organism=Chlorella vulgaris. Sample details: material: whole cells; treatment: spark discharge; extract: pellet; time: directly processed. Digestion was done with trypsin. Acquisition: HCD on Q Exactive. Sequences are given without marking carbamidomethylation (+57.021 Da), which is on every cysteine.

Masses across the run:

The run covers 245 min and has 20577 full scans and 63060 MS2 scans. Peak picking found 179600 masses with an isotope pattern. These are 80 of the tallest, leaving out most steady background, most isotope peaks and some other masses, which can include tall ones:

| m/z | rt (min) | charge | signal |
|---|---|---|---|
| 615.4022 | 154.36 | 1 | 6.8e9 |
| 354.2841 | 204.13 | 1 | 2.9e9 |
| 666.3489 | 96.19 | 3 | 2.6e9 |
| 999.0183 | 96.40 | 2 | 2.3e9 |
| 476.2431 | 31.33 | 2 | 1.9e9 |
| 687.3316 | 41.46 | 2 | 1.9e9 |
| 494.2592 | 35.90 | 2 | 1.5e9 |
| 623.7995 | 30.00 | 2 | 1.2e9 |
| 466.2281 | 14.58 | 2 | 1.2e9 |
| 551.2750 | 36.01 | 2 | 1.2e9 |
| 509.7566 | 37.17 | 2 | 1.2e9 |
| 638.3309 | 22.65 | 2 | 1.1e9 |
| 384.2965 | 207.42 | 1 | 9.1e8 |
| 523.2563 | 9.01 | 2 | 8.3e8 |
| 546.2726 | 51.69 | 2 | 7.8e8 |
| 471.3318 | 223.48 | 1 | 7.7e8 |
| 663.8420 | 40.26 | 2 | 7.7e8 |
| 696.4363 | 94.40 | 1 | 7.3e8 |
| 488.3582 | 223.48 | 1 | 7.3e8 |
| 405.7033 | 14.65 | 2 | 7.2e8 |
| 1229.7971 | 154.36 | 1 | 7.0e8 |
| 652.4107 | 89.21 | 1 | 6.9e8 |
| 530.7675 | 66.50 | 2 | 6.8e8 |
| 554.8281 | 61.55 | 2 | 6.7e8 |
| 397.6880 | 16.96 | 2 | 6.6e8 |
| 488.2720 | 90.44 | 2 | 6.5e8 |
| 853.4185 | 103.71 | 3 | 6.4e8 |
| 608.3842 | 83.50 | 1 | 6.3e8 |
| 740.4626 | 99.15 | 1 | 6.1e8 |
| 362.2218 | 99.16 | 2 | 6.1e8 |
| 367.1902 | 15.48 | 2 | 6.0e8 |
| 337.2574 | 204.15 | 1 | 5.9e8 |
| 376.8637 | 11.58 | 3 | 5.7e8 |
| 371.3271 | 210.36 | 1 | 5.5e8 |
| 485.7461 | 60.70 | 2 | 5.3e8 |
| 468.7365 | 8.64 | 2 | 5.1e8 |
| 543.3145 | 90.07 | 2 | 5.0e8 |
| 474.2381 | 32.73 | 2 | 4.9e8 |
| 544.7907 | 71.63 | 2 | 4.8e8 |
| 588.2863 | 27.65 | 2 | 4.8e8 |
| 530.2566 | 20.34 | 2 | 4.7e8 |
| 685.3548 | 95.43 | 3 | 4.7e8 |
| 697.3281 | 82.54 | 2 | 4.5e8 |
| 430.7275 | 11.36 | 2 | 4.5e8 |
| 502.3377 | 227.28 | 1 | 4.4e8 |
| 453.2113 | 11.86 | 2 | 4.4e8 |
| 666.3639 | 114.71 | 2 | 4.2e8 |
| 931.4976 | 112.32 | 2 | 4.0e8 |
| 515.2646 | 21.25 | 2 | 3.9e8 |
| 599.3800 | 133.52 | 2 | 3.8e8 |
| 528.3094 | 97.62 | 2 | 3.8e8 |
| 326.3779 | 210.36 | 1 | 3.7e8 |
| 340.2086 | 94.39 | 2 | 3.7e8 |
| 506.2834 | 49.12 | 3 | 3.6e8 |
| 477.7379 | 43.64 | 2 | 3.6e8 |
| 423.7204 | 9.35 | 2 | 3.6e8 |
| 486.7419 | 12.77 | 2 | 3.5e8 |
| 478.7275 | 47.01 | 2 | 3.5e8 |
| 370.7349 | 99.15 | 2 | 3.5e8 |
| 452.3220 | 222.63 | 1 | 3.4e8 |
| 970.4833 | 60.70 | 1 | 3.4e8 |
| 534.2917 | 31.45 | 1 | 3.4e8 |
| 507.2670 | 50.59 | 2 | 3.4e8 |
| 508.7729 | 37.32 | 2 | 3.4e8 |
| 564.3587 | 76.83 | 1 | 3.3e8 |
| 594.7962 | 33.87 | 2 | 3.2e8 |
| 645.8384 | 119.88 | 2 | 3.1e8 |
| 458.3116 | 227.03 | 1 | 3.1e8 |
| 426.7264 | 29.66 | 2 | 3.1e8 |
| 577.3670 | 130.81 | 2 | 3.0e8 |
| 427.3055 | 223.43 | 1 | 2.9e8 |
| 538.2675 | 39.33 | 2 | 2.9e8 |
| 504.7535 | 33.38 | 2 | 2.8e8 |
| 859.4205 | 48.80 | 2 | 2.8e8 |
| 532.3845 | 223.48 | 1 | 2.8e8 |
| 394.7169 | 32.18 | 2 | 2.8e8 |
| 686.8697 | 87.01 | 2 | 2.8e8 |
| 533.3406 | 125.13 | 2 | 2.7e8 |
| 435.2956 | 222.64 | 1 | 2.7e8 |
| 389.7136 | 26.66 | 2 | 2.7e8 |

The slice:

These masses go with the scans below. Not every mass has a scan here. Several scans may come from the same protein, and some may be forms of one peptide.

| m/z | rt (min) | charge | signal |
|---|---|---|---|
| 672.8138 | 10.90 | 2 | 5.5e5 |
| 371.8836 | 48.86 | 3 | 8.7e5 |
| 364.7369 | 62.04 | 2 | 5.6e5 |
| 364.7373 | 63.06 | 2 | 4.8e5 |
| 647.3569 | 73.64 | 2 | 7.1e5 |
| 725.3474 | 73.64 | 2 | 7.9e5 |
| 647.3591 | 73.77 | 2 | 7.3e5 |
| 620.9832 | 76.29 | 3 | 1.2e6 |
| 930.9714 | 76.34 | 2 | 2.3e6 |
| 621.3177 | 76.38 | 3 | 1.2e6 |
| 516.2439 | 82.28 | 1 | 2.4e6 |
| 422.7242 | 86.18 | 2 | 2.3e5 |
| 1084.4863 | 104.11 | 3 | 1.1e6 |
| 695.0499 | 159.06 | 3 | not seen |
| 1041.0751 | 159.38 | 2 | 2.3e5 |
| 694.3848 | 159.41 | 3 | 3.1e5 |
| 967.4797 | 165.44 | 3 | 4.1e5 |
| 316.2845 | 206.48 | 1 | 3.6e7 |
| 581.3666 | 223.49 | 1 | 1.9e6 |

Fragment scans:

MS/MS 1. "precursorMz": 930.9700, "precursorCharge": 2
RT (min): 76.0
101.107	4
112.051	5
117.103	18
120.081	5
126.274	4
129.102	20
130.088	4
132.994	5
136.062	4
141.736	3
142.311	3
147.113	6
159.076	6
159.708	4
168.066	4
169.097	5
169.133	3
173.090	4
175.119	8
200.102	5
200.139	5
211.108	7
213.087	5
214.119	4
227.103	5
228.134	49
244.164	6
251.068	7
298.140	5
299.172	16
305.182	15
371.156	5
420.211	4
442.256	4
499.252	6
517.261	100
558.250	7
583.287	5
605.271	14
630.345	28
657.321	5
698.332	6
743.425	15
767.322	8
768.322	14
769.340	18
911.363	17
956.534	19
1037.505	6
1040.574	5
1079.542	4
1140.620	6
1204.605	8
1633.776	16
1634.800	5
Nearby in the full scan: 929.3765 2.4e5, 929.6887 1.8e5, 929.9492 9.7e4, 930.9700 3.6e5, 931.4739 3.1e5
Proposed sequence: VQASGDVTM(+15.99)GGVLLPDSAK
Confidence: very high
From: 20 kDa chaperonin, chloroplastic (D9Q98_004630, A0A9D4YXP5)
Assignments: 517.261 (y5) | 228.134 (b2) | 630.345 (y6) | 129.102 (y1-H2O) | 956.534 (y10) | 299.172 (b3) | 305.182 (y3) | 743.425 (y7) | 558.250 (b6) | 211.108 (b2-NH3) | 499.252 (y5-H2O) | 147.113 (y1) | 159.076 (int(AS)) | 1140.620 (y12-CH4SO) | 371.156 (int(PDSA)) | 200.102 (int(QA)) | 657.321 (b7) | 200.139 (a2) | 213.087 (int(PD)) | 101.107 (imm. K) | 420.211 (y4) | 130.088 (y1-NH3) | 214.119 (int(GGV))

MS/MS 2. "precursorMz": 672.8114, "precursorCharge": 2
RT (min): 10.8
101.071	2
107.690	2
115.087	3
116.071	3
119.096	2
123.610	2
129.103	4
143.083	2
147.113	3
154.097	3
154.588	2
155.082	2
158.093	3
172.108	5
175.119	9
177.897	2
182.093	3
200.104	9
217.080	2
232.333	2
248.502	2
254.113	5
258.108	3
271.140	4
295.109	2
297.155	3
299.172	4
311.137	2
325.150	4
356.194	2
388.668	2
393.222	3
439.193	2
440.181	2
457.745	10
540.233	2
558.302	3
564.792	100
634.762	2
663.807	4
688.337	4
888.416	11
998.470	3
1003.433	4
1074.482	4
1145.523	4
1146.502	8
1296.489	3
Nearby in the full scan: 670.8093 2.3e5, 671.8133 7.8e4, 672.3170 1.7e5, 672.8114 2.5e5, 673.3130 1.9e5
Proposed sequence: QAAADAEQQEQR
Confidence: very high
From: Uncharacterized protein (D9Q98_010198, A0A9D4TN84)
Assignments: 888.416 (y7) | 200.104 (b2) | 175.119 (y1) | 172.108 (a2) | 254.113 (b3-NH3) | 1145.523 (y10) | 1003.433 (y8) | 688.337 (y5) | 1074.482 (y9) | 325.150 (b4-NH3) | 663.807 (parent-H2O^2+) | 271.140 (b3) | 258.108 (int(AAD)) | 158.093 (y1-NH3) | 182.093 (b2-H2O) | 101.071 (a1) | 440.181 (b5-NH3) | 439.193 (b5-H2O)

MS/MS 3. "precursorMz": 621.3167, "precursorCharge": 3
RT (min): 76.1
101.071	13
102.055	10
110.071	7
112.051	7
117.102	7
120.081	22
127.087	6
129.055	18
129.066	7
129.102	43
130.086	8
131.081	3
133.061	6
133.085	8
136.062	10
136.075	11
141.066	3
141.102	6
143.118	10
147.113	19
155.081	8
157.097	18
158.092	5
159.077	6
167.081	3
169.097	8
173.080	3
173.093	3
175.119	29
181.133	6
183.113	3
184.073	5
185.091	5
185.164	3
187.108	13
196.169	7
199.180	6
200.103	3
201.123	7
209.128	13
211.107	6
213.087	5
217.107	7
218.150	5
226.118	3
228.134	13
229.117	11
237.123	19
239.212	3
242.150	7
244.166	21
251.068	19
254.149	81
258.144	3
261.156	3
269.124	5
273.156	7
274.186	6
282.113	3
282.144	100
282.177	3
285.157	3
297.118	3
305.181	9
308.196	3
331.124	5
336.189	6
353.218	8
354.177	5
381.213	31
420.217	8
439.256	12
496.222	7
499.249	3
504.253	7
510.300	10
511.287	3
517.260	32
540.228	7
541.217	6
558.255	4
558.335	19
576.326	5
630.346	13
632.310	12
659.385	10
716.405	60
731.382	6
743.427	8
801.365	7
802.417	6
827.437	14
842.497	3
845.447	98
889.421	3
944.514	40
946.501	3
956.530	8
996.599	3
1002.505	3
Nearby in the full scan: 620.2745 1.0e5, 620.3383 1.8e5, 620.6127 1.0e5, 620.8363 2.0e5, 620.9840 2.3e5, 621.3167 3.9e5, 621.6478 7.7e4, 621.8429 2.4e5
Proposed sequence: VQASGDVTM(+15.99)GGVLLPDSAK picked at isotope +1
Confidence: very high
From: 20 kDa chaperonin, chloroplastic (D9Q98_004630, A0A9D4YXP5)
Assignments: 282.144 (b3-NH3) | 129.102 (y1-H2O) | 517.260 (y5) | 147.113 (y1) | 228.134 (b2) | 101.071 (imm. Q) | 630.346 (y6) | 439.256 (int(LLPD)) | 305.181 (y3) | 956.530 (y10) | 743.427 (y7) | 130.086 (y1-NH3) | 201.123 (y2-NH3) | 211.107 (b2-NH3) | 218.150 (y2) | 331.124 (int(ASGD)) | 558.255 (b6) | 499.249 (y5-H2O) | 842.497 (y8)

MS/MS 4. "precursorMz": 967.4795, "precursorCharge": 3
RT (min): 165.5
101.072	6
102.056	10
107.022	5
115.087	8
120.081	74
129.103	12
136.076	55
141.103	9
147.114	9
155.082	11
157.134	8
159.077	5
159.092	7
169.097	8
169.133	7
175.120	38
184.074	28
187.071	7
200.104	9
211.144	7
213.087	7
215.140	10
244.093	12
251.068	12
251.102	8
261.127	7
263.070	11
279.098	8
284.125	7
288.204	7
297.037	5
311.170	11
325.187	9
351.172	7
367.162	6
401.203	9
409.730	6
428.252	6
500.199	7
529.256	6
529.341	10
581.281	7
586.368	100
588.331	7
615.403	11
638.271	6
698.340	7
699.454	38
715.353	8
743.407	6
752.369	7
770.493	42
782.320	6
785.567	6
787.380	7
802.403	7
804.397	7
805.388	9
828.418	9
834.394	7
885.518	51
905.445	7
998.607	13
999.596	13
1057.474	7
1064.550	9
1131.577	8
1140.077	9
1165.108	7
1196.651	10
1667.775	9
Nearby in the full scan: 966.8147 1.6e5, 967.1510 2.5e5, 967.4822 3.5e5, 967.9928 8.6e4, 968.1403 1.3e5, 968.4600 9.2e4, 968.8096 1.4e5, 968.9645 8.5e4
Proposed sequence: LTNVDATLEGFAGADYDM(+15.99)LDALGGAILR picked at isotope +2
Confidence: high
From: CRAL-TRIO domain-containing protein (D9Q98_005630, A0A9D4TML1)
Assignments: 586.368 (y6) | 120.081 (imm. F) | 136.076 (imm. Y) | 885.518 (y9) | 770.493 (y8) | 699.454 (y7) | 175.120 (y1) | 998.607 (y10) | 244.093 (int(GAD)) | 311.170 (b3-H2O) | 263.070 (int(DM(+15.99))) | 102.056 (imm. E) | 215.140 (b2) | 401.203 (int(DATL)) | 200.104 (int(AGA)) | 251.102 (int(DY-CO)) | 279.098 (int(DY)) | 288.204 (y2) | 187.071 (int(DA)) | 698.340 (b7-NH3) | 261.127 (int(M(+15.99)L)) | 428.252 (b4) | 159.077 (int(DA-CO))

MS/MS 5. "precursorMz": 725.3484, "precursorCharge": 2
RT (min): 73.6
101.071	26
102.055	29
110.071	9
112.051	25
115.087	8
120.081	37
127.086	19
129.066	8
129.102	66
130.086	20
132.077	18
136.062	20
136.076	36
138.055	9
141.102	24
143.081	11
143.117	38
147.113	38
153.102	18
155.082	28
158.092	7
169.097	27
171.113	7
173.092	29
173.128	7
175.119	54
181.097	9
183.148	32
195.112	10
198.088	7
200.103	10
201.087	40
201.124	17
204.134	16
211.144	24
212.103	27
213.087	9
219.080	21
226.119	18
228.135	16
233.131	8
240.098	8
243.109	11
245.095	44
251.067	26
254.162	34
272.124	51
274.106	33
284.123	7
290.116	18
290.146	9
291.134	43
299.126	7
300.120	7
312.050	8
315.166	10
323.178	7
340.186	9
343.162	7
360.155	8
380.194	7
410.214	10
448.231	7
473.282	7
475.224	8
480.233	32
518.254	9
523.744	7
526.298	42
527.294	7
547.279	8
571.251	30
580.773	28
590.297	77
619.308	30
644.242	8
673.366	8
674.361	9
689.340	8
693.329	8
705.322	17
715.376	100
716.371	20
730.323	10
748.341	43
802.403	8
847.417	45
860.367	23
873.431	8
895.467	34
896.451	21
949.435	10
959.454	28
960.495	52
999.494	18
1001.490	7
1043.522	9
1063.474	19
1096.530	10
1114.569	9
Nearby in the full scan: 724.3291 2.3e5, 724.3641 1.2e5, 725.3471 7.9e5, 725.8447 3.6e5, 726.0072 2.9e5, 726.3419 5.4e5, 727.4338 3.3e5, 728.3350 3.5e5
Proposed sequence: AEAAM(+15.99)LVETVEDR
Confidence: very high
From: Uncharacterized protein (D9Q98_010198, A0A9D4TN84)
Assignments: 175.119 (y1) | 960.495 (y8) | 272.124 (b3) | 847.417 (y7) | 748.341 (y6) | 201.087 (b2) | 619.308 (y5) | 102.055 (imm. E) | 173.092 (a2) | 315.166 (a4) | 290.146 (y2) | 518.254 (y4) | 1114.569 (y10-CH4SO) | 158.092 (y1-NH3) | 343.162 (b4)

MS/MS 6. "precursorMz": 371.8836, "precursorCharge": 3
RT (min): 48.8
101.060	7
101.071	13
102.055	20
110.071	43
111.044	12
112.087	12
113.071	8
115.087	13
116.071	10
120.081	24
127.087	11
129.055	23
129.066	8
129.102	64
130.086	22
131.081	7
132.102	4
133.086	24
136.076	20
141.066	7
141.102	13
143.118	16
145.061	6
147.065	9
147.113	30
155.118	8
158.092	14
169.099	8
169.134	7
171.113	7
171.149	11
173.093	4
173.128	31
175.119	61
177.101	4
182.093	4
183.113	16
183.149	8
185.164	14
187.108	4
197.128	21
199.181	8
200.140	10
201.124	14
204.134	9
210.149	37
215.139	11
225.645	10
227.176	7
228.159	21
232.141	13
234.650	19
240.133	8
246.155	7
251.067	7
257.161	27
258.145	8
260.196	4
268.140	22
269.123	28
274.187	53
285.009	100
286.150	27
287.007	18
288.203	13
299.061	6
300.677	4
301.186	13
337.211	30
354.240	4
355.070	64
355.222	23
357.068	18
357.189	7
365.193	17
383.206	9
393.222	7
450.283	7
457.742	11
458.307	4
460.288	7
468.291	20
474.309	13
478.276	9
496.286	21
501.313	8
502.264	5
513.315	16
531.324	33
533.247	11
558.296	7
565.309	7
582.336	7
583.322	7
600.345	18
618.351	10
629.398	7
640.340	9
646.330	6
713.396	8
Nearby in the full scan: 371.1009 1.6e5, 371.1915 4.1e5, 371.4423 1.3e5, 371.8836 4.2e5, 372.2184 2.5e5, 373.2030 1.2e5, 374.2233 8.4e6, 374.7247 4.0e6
Proposed sequence: ERPLSGTVVR
Confidence: very high
From: 20 kDa chaperonin, chloroplastic (D9Q98_004630, A0A9D4YXP5)
Assignments: 175.119 (y1) | 274.187 (y2) | 531.324 (y5) | 269.123 (b2-NH3) | 257.161 (y2-NH3) | 286.150 (b2) | 268.140 (b2-H2O) | 496.286 (b4) | 102.055 (a1) | 468.291 (a4) | 600.345 (y6-H2O) | 365.193 (b3-H2O) | 513.315 (y5-H2O) | 158.092 (y1-NH3) | 112.087 (imm. R-NH3) | 618.351 (y6) | 478.276 (b4-H2O) | 383.206 (b3) | 640.340 (b6) | 240.133 (b4-NH3^2+) | 258.145 (int(LSG)) | 565.309 (b5-H2O) | 583.322 (b5) | 300.677 (y6-H2O^2+)

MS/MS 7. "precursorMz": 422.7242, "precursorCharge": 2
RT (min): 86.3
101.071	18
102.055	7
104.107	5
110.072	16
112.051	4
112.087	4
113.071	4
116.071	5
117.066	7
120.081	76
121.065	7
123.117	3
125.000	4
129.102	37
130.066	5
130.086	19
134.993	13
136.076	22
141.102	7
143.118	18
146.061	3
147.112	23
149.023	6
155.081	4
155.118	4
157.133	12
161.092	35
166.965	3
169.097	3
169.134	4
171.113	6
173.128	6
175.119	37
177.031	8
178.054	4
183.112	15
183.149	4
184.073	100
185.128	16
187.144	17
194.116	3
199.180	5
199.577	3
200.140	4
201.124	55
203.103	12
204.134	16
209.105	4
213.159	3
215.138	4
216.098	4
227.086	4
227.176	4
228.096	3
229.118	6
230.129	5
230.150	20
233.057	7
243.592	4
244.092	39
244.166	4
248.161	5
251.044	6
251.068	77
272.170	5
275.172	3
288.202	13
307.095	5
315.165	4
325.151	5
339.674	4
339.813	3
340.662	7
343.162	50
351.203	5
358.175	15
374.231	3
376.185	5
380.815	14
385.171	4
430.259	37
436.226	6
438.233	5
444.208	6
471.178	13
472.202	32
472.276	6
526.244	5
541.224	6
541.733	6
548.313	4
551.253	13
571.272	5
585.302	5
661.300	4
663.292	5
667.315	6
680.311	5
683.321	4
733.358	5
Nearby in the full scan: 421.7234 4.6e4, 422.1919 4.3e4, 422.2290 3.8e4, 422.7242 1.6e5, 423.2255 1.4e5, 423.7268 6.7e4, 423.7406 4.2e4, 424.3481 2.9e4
Proposed sequence: no peptide assigned

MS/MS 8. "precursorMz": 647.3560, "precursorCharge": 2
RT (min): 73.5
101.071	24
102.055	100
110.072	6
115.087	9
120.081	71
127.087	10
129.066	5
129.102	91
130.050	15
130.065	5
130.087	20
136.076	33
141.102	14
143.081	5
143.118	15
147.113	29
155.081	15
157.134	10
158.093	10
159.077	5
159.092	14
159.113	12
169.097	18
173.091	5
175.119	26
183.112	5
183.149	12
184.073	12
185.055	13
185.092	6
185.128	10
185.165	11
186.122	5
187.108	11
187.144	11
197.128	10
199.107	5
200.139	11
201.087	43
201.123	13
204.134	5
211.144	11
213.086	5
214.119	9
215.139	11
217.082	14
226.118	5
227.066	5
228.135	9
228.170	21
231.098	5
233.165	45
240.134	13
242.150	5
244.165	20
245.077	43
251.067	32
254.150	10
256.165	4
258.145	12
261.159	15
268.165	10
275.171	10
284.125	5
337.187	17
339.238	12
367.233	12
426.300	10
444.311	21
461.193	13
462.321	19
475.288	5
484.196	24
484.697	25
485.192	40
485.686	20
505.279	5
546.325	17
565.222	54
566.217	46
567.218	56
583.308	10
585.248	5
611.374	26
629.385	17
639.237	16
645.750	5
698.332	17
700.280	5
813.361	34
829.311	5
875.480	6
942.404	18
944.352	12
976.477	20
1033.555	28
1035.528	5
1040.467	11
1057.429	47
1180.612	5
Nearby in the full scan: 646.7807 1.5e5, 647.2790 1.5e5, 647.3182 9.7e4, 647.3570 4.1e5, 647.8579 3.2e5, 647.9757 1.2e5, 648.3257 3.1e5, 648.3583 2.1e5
Proposed sequence: IFGTTEVASLQK
Confidence: high
From: Large ribosomal subunit protein uL4 C-terminal domain-containing protein (D9Q98_010585, A0A9D4TQP9)
Assignments: 102.055 (imm. E) | 129.102 (y1-H2O) | 120.081 (imm. F) | 233.165 (a2) | 147.113 (y1) | 1033.555 (y10) | 101.071 (imm. Q) | 130.087 (y1-NH3) | 546.325 (y5) | 261.159 (b2) | 258.145 (y2-NH3) | 275.171 (y2) | 875.480 (y8) | 475.288 (y4) | 1180.612 (y11)

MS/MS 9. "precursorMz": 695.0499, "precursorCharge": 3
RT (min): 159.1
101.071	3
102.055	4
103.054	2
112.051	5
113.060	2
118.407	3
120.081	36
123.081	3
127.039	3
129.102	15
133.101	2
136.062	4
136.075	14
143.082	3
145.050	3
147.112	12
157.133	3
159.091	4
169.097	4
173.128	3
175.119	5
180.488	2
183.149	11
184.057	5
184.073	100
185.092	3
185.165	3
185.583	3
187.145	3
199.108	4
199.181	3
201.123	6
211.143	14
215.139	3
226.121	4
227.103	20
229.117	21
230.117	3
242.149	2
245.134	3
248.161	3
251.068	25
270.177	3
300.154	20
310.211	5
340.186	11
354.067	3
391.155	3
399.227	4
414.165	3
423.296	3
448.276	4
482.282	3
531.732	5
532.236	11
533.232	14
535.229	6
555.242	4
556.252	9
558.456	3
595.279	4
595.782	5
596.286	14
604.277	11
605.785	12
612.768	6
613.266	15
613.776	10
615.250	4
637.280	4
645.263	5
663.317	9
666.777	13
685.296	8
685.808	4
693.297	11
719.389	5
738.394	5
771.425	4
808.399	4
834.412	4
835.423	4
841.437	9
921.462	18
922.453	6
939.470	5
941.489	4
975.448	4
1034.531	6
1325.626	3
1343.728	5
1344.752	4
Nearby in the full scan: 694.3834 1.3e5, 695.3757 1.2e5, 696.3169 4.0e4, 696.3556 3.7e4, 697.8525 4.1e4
Proposed sequence: IDAVPEIPLVISDAAESLTK picked at isotope +2
Confidence: very high
From: Large ribosomal subunit protein uL4 C-terminal domain-containing protein (D9Q98_010585, A0A9D4TQP9)
Assignments: 229.117 (b2) | 300.154 (b3) | 921.462 (y9) | 129.102 (y1-H2O) | 147.112 (y1) | 1034.531 (y10) | 201.123 (a2) | 719.389 (y7) | 1343.728 (y13) | 738.394 (b7) | 102.055 (imm. E) | 835.423 (y8 isotope) | 1344.752 (b13-H2O) | 448.276 (y4) | 834.412 (y8) | 399.227 (b4) | 248.161 (y2)

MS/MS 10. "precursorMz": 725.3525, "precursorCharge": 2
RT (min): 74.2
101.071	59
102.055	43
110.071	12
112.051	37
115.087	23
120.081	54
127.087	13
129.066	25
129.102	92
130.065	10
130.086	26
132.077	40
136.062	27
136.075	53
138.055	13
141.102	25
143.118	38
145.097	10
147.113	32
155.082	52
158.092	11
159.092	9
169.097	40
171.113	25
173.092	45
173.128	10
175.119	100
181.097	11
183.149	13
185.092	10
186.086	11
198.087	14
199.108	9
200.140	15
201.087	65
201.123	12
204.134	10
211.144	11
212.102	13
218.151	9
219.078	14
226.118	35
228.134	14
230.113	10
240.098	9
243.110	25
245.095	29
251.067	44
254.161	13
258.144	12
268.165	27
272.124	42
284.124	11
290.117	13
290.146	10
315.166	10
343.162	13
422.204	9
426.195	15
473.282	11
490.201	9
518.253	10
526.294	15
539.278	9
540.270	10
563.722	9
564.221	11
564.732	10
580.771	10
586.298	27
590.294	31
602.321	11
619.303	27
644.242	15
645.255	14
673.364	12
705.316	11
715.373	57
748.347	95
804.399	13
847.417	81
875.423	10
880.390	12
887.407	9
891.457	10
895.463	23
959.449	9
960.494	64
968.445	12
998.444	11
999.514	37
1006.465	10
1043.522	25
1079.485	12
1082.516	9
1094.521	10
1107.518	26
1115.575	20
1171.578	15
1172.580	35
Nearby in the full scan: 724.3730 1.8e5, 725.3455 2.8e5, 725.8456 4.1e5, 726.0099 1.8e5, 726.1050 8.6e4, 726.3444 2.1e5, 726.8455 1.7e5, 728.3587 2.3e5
The same precursor as scan 5. Shared peaks include that scan's b4, y1, y2, y4, y5, y6, y7 and y8.
Proposed sequence: AEAAM(+15.99)LVETVEDR
Confidence: high
From: Uncharacterized protein (D9Q98_010198, A0A9D4TN84)
Assignments: 175.119 (y1) | 748.347 (y6) | 847.417 (y7) | 201.087 (b2) | 960.494 (y8) | 173.092 (a2) | 102.055 (imm. E) | 272.124 (b3) | 619.303 (y5) | 290.117 (int(AAM(+15.99))) | 343.162 (b4) | 158.092 (y1-NH3) | 315.166 (a4) | 290.146 (y2) | 518.253 (y4) | 490.201 (b5)

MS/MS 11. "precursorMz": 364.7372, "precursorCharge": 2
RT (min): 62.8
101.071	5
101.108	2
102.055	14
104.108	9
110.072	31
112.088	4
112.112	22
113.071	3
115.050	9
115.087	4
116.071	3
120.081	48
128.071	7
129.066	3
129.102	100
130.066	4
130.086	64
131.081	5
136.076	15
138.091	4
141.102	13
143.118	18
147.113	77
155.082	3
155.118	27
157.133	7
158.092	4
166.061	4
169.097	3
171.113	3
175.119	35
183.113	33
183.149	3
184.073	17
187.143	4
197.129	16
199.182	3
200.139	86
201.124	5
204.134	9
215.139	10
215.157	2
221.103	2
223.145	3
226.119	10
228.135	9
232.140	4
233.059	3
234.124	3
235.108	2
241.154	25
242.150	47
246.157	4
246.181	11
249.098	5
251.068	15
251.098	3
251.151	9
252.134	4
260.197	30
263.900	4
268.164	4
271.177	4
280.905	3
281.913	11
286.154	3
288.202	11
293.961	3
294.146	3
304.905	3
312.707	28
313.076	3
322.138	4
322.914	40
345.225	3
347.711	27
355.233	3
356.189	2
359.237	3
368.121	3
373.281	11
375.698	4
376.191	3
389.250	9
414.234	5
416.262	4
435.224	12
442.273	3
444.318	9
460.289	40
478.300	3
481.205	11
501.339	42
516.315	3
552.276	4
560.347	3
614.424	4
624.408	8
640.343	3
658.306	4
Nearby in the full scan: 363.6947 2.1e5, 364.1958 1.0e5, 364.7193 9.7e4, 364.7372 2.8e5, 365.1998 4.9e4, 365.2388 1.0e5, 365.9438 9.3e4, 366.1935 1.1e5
Proposed sequence: NLGALLK
Confidence: very high
From: Large ribosomal subunit protein uL4 C-terminal domain-containing protein (D9Q98_010585, A0A9D4TQP9)
Assignments: 129.102 (y1-H2O) | 200.139 (a2) | 147.113 (y1) | 130.086 (y1-NH3) | 242.150 (int(LGA)) | 501.339 (y5) | 260.197 (y2) | 373.281 (y3) | 228.135 (b2) | 444.318 (y4) | 614.424 (y6) | 355.233 (int(LGAL)) | 101.108 (imm. K) | 356.189 (b4)

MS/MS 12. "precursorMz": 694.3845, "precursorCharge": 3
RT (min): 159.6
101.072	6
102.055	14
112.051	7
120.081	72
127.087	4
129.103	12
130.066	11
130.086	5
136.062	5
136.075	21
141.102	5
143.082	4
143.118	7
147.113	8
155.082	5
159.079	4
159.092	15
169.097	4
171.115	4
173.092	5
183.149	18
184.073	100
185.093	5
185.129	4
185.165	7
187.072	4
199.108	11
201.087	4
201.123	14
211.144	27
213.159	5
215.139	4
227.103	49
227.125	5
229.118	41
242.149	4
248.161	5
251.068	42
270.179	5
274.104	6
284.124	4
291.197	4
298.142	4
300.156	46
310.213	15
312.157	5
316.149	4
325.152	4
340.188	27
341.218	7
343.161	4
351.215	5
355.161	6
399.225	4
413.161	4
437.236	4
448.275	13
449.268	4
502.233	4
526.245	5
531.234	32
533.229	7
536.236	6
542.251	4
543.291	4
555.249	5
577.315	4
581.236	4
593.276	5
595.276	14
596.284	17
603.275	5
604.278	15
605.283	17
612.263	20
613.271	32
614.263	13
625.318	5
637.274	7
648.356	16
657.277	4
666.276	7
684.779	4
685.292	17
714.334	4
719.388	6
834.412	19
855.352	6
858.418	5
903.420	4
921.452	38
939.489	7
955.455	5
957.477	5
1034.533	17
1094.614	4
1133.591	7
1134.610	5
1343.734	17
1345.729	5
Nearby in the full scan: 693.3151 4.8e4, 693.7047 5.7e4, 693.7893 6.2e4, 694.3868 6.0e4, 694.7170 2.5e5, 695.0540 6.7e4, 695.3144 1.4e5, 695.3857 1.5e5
Proposed sequence: IDAVPEIPLVISDAAESLTK
Confidence: very high
From: Large ribosomal subunit protein uL4 C-terminal domain-containing protein (D9Q98_010585, A0A9D4TQP9)
Assignments: 300.156 (b3) | 229.118 (b2) | 921.452 (y9) | 340.188 (int(PEI)) | 834.412 (y8) | 1034.533 (y10) | 1343.734 (y13) | 648.356 (y6) | 310.213 (int(PLV)) | 201.123 (a2) | 102.055 (imm. E) | 448.275 (y4) | 129.103 (y1-H2O) | 147.113 (y1) | 1133.591 (y11) | 719.388 (y7) | 274.104 (int(SDA)) | 248.161 (y2) | 130.086 (y1-NH3) | 625.318 (b6) | 577.315 (y5) | 437.236 (int(PEIP)) | 399.225 (b4) | 298.142 (int(ISD-H2O)) | 316.149 (int(ISD))

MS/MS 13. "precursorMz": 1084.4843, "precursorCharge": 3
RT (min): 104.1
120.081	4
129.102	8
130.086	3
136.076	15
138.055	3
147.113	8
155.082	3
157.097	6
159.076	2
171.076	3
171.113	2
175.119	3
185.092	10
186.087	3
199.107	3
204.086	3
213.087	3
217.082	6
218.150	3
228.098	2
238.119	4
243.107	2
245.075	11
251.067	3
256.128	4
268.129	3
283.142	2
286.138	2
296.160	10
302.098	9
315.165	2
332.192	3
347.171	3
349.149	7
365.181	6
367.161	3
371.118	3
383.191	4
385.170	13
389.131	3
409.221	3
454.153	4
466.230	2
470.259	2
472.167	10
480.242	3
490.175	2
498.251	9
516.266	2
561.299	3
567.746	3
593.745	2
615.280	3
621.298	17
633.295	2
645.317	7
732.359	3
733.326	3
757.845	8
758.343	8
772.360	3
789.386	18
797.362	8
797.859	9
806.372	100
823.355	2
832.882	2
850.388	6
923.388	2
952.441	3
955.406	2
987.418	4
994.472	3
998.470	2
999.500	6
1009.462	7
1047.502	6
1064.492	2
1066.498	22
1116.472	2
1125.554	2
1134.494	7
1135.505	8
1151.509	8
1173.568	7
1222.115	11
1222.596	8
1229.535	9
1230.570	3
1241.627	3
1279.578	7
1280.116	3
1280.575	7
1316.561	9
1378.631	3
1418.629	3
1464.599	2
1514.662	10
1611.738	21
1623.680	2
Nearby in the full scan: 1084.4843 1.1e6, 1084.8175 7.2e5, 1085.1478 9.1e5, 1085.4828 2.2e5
Proposed sequence: DEGSTPGTEIFYGQASPPTSYGGYGGNTQNAK
Confidence: very high
From: CRAL-TRIO domain-containing protein (D9Q98_005630, A0A9D4TML1)
Assignments: 806.372 (y16^2+) | 1066.498 (y11) | 1611.738 (y16) | 789.386 (y8) | 136.076 (imm. Y) | 385.170 (int(PGTE)) | 245.075 (b2) | 1514.662 (y15) | 185.092 (int(SP)) | 296.160 (int(PPT)) | 472.167 (b5-H2O) | 302.098 (b3) | 498.251 (int(PGTEI)) | 797.859 (y16-NH3^2+) | 1229.535 (y12) | 1316.561 (y13) | 758.343 (y15^2+ isotope) | 147.113 (y1) | 797.362 (y16-H2O^2+) | 757.845 (y15^2+) | 1135.505 (b11 isotope) | 129.102 (y1-H2O) | 1134.494 (b11) | 1009.462 (y10) | 349.149 (int(YGQ)) | 217.082 (a2) | 157.097 (int(SP-CO)) | 120.081 (imm. F) | 256.128 (int(TPG)) | 238.119 (int(TPG-H2O)) | 383.191 (int(SPPT)) | 987.418 (b10) | 332.192 (y3) | 561.299 (y5) | 155.082 (int(PG)) | 268.129 (int(STP-H2O)) | 186.087 (int(GQ)) | 772.360 (y8-NH3) | 371.118 (b4-H2O) | 218.150 (y2) | 952.441 (y9) | 389.131 (b4) | 130.086 (y1-NH3) | 199.107 (int(TP)) | 732.359 (y7) | 615.280 (y12^2+) | 1116.472 (b11-H2O) | 490.175 (b5) | 243.107 (int(QN)) | 1464.599 (b14-H2O) | 171.113 (int(TP-CO)) | 1623.680 (b16-NH3) | 315.165 (y3-NH3) | 159.076 (int(GT)) | 286.138 (int(STP))

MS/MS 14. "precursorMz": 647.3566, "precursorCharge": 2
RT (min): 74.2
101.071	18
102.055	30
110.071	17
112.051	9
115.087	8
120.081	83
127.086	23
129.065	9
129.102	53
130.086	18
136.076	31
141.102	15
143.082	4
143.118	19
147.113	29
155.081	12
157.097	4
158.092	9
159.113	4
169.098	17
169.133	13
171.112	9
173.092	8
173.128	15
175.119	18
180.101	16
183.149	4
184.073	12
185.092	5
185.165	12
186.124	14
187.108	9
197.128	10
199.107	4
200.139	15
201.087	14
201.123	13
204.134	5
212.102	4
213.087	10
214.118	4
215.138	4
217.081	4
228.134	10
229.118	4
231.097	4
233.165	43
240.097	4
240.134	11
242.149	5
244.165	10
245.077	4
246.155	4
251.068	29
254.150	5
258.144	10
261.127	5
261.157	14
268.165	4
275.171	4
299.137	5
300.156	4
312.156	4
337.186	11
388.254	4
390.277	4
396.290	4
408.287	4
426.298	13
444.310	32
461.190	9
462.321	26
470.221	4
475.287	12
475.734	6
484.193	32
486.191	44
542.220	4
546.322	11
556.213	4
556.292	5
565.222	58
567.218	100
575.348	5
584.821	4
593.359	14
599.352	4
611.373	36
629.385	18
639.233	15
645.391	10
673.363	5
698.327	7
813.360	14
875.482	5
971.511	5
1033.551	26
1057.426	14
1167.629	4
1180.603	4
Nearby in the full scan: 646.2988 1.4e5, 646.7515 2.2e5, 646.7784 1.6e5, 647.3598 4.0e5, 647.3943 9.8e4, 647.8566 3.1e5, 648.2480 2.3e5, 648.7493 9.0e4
The same precursor as scan 8. Recurring here: that scan's b2, y1, y2, y4, y5, y8, y10 and y11.
Proposed sequence: IFGTTEVASLQK
Confidence: very high
From: Large ribosomal subunit protein uL4 C-terminal domain-containing protein (D9Q98_010585, A0A9D4TQP9)
Assignments: 120.081 (imm. F) | 129.102 (y1-H2O) | 233.165 (a2) | 102.055 (imm. E) | 147.113 (y1) | 1033.551 (y10) | 130.086 (y1-NH3) | 101.071 (imm. Q) | 261.157 (b2) | 475.287 (y4) | 546.322 (y5) | 258.144 (y2-NH3) | 645.391 (y6) | 875.482 (y8) | 388.254 (y3) | 1180.603 (y11) | 275.171 (y2)

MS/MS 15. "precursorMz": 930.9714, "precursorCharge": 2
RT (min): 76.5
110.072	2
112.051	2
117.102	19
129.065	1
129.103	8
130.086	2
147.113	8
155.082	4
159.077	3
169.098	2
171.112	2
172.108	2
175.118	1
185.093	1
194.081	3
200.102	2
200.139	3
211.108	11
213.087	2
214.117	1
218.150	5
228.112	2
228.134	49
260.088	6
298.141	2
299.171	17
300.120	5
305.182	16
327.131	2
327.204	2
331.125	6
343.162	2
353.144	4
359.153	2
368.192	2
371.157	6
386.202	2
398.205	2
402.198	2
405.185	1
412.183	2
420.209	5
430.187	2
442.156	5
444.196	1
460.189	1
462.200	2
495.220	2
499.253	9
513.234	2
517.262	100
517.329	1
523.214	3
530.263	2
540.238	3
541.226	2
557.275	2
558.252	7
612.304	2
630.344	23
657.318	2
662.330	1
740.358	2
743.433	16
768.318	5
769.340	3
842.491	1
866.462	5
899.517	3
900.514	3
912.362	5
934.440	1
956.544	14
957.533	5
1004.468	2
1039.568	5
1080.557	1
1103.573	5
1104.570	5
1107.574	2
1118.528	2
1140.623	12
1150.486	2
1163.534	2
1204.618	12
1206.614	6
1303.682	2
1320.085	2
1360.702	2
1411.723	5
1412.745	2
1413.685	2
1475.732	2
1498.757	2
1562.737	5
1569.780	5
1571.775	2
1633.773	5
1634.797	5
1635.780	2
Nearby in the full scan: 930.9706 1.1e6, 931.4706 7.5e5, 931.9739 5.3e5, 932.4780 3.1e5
The same precursor as scan 1. Recurring here: that scan's b7, y1, y3, y4, y5, y6, y7 and y10.
Proposed sequence: VQASGDVTM(+15.99)GGVLLPDSAK
Confidence: very high
From: 20 kDa chaperonin, chloroplastic (D9Q98_004630, A0A9D4YXP5)
Assignments: 517.262 (y5) | 228.134 (b2) | 630.344 (y6) | 299.171 (b3) | 305.182 (y3) | 743.433 (y7) | 956.544 (y10) | 1204.618 (y12) | 1140.623 (y12-CH4SO) | 211.108 (b2-NH3) | 499.253 (y5-H2O) | 129.103 (y1-H2O) | 147.113 (y1) | 558.252 (b6) | 260.088 (int(SGD)) | 371.157 (int(PDSA)) | 331.125 (int(ASGD)) | 1104.570 (y11 isotope) | 1103.573 (y11) | 300.120 (int(PDS)) | 218.150 (y2) | 420.209 (y4) | 900.514 (y9 isotope) | 540.238 (b6-H2O) | 899.517 (y9) | 200.139 (a2) | 159.077 (int(AS)) | 657.318 (b7) | 130.086 (y1-NH3) | 200.102 (int(QA)) | 386.202 (b4) | 402.198 (y4-H2O) | 359.153 (int(SGDV)) | 213.087 (int(PD)) | 1475.732 (y15) | 368.192 (b4-H2O) | 327.204 (int(GGVL)) | 541.226 (b6-NH3) | 740.358 (b8-H2O) | 1303.682 (y13) | 172.108 (int(QA-CO)) | 842.491 (y8) | 185.093 (int(PD-CO)) | 214.117 (int(GGV))

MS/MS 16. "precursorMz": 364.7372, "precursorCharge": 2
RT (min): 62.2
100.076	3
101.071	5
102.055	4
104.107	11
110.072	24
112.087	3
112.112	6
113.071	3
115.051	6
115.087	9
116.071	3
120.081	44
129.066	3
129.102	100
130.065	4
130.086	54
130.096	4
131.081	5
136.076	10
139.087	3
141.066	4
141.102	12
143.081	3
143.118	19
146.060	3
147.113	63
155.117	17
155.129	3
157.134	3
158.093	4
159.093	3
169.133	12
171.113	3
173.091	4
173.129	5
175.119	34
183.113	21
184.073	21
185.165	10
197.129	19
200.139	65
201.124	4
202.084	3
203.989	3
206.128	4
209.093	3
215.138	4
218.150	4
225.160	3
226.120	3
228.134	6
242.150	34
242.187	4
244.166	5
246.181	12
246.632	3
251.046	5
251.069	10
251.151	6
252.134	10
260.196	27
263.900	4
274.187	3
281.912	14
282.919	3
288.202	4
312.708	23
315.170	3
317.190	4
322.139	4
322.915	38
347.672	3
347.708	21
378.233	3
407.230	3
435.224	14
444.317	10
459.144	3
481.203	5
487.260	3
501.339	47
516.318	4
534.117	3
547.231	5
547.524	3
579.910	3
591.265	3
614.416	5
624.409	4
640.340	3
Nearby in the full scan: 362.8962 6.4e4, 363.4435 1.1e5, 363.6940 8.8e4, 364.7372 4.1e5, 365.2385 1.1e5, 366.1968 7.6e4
Same precursor as scan 11. The peaks in common include that scan's b2, y1, y2, y4, y5 and y6.
Proposed sequence: NLGALLK
Confidence: high
From: Large ribosomal subunit protein uL4 C-terminal domain-containing protein (D9Q98_010585, A0A9D4TQP9)
Assignments: 129.102 (y1-H2O) | 200.139 (a2) | 147.113 (y1) | 130.086 (y1-NH3) | 501.339 (y5) | 242.150 (int(LGA)) | 260.196 (y2) | 444.317 (y4) | 228.134 (b2) | 614.416 (y6) | 242.187 (y2-H2O)

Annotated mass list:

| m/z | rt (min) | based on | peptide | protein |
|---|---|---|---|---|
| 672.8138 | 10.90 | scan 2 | QAAADAEQQEQR | Uncharacterized protein (A0A9D4TN84) |
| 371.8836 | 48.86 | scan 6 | ERPLSGTVVR | 20 kDa chaperonin, chloroplastic (A0A9D4YXP5) |
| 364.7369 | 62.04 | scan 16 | NLGALLK | Large ribosomal subunit protein uL4 C-terminal domain-containing protein (A0A9D4TQP9) |
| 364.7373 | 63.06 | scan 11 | NLGALLK | Large ribosomal subunit protein uL4 C-terminal domain-containing protein (A0A9D4TQP9) |
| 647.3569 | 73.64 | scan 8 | IFGTTEVASLQK | Large ribosomal subunit protein uL4 C-terminal domain-containing protein (A0A9D4TQP9) |
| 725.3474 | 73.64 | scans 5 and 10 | AEAAM(+15.99)LVETVEDR | Uncharacterized protein (A0A9D4TN84) |
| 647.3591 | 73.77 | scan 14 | IFGTTEVASLQK | Large ribosomal subunit protein uL4 C-terminal domain-containing protein (A0A9D4TQP9) |
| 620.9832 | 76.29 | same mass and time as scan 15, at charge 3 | VQASGDVTM(+15.99)GGVLLPDSAK | 20 kDa chaperonin, chloroplastic (A0A9D4YXP5) |
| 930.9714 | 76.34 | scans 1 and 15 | VQASGDVTM(+15.99)GGVLLPDSAK | 20 kDa chaperonin, chloroplastic (A0A9D4YXP5) |
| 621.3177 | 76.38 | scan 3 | VQASGDVTM(+15.99)GGVLLPDSAK picked at isotope +1 | 20 kDa chaperonin, chloroplastic (A0A9D4YXP5) |
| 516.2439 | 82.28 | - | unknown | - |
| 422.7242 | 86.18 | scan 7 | unknown | - |
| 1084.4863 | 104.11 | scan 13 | DEGSTPGTEIFYGQASPPTSYGGYGGNTQNAK | CRAL-TRIO domain-containing protein (A0A9D4TML1) |
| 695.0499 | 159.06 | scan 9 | IDAVPEIPLVISDAAESLTK picked at isotope +2 | Large ribosomal subunit protein uL4 C-terminal domain-containing protein (A0A9D4TQP9) |
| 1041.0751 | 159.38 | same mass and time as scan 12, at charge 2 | IDAVPEIPLVISDAAESLTK | Large ribosomal subunit protein uL4 C-terminal domain-containing protein (A0A9D4TQP9) |
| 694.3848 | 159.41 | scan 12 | IDAVPEIPLVISDAAESLTK | Large ribosomal subunit protein uL4 C-terminal domain-containing protein (A0A9D4TQP9) |
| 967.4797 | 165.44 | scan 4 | LTNVDATLEGFAGADYDM(+15.99)LDALGGAILR picked at isotope +2 | CRAL-TRIO domain-containing protein (A0A9D4TML1) |
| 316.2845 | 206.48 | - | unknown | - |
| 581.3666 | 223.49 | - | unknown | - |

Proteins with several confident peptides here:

- Scans 1, 3, 6 and 15: 2 peptides of 20 kDa chaperonin, chloroplastic (D9Q98_004630, A0A9D4YXP5). These scans cover residues 157-185 of its 774 residues.
- Scans 2, 5 and 10: 2 peptides of Uncharacterized protein (D9Q98_010198, A0A9D4TN84). These scans cover residues 136-147 and 675-687 of its 721 residues.
- Scans 4 and 13: 2 peptides of CRAL-TRIO domain-containing protein (D9Q98_005630, A0A9D4TML1). These scans cover residues 66-97 and 156-183 of its 551 residues.
- Scans 8, 9, 11, 12, 14 and 16: 3 peptides of Large ribosomal subunit protein uL4 C-terminal domain-containing protein (D9Q98_010585, A0A9D4TQP9). These scans cover residues 141-160, 260-271 and 318-324 of its 400 residues.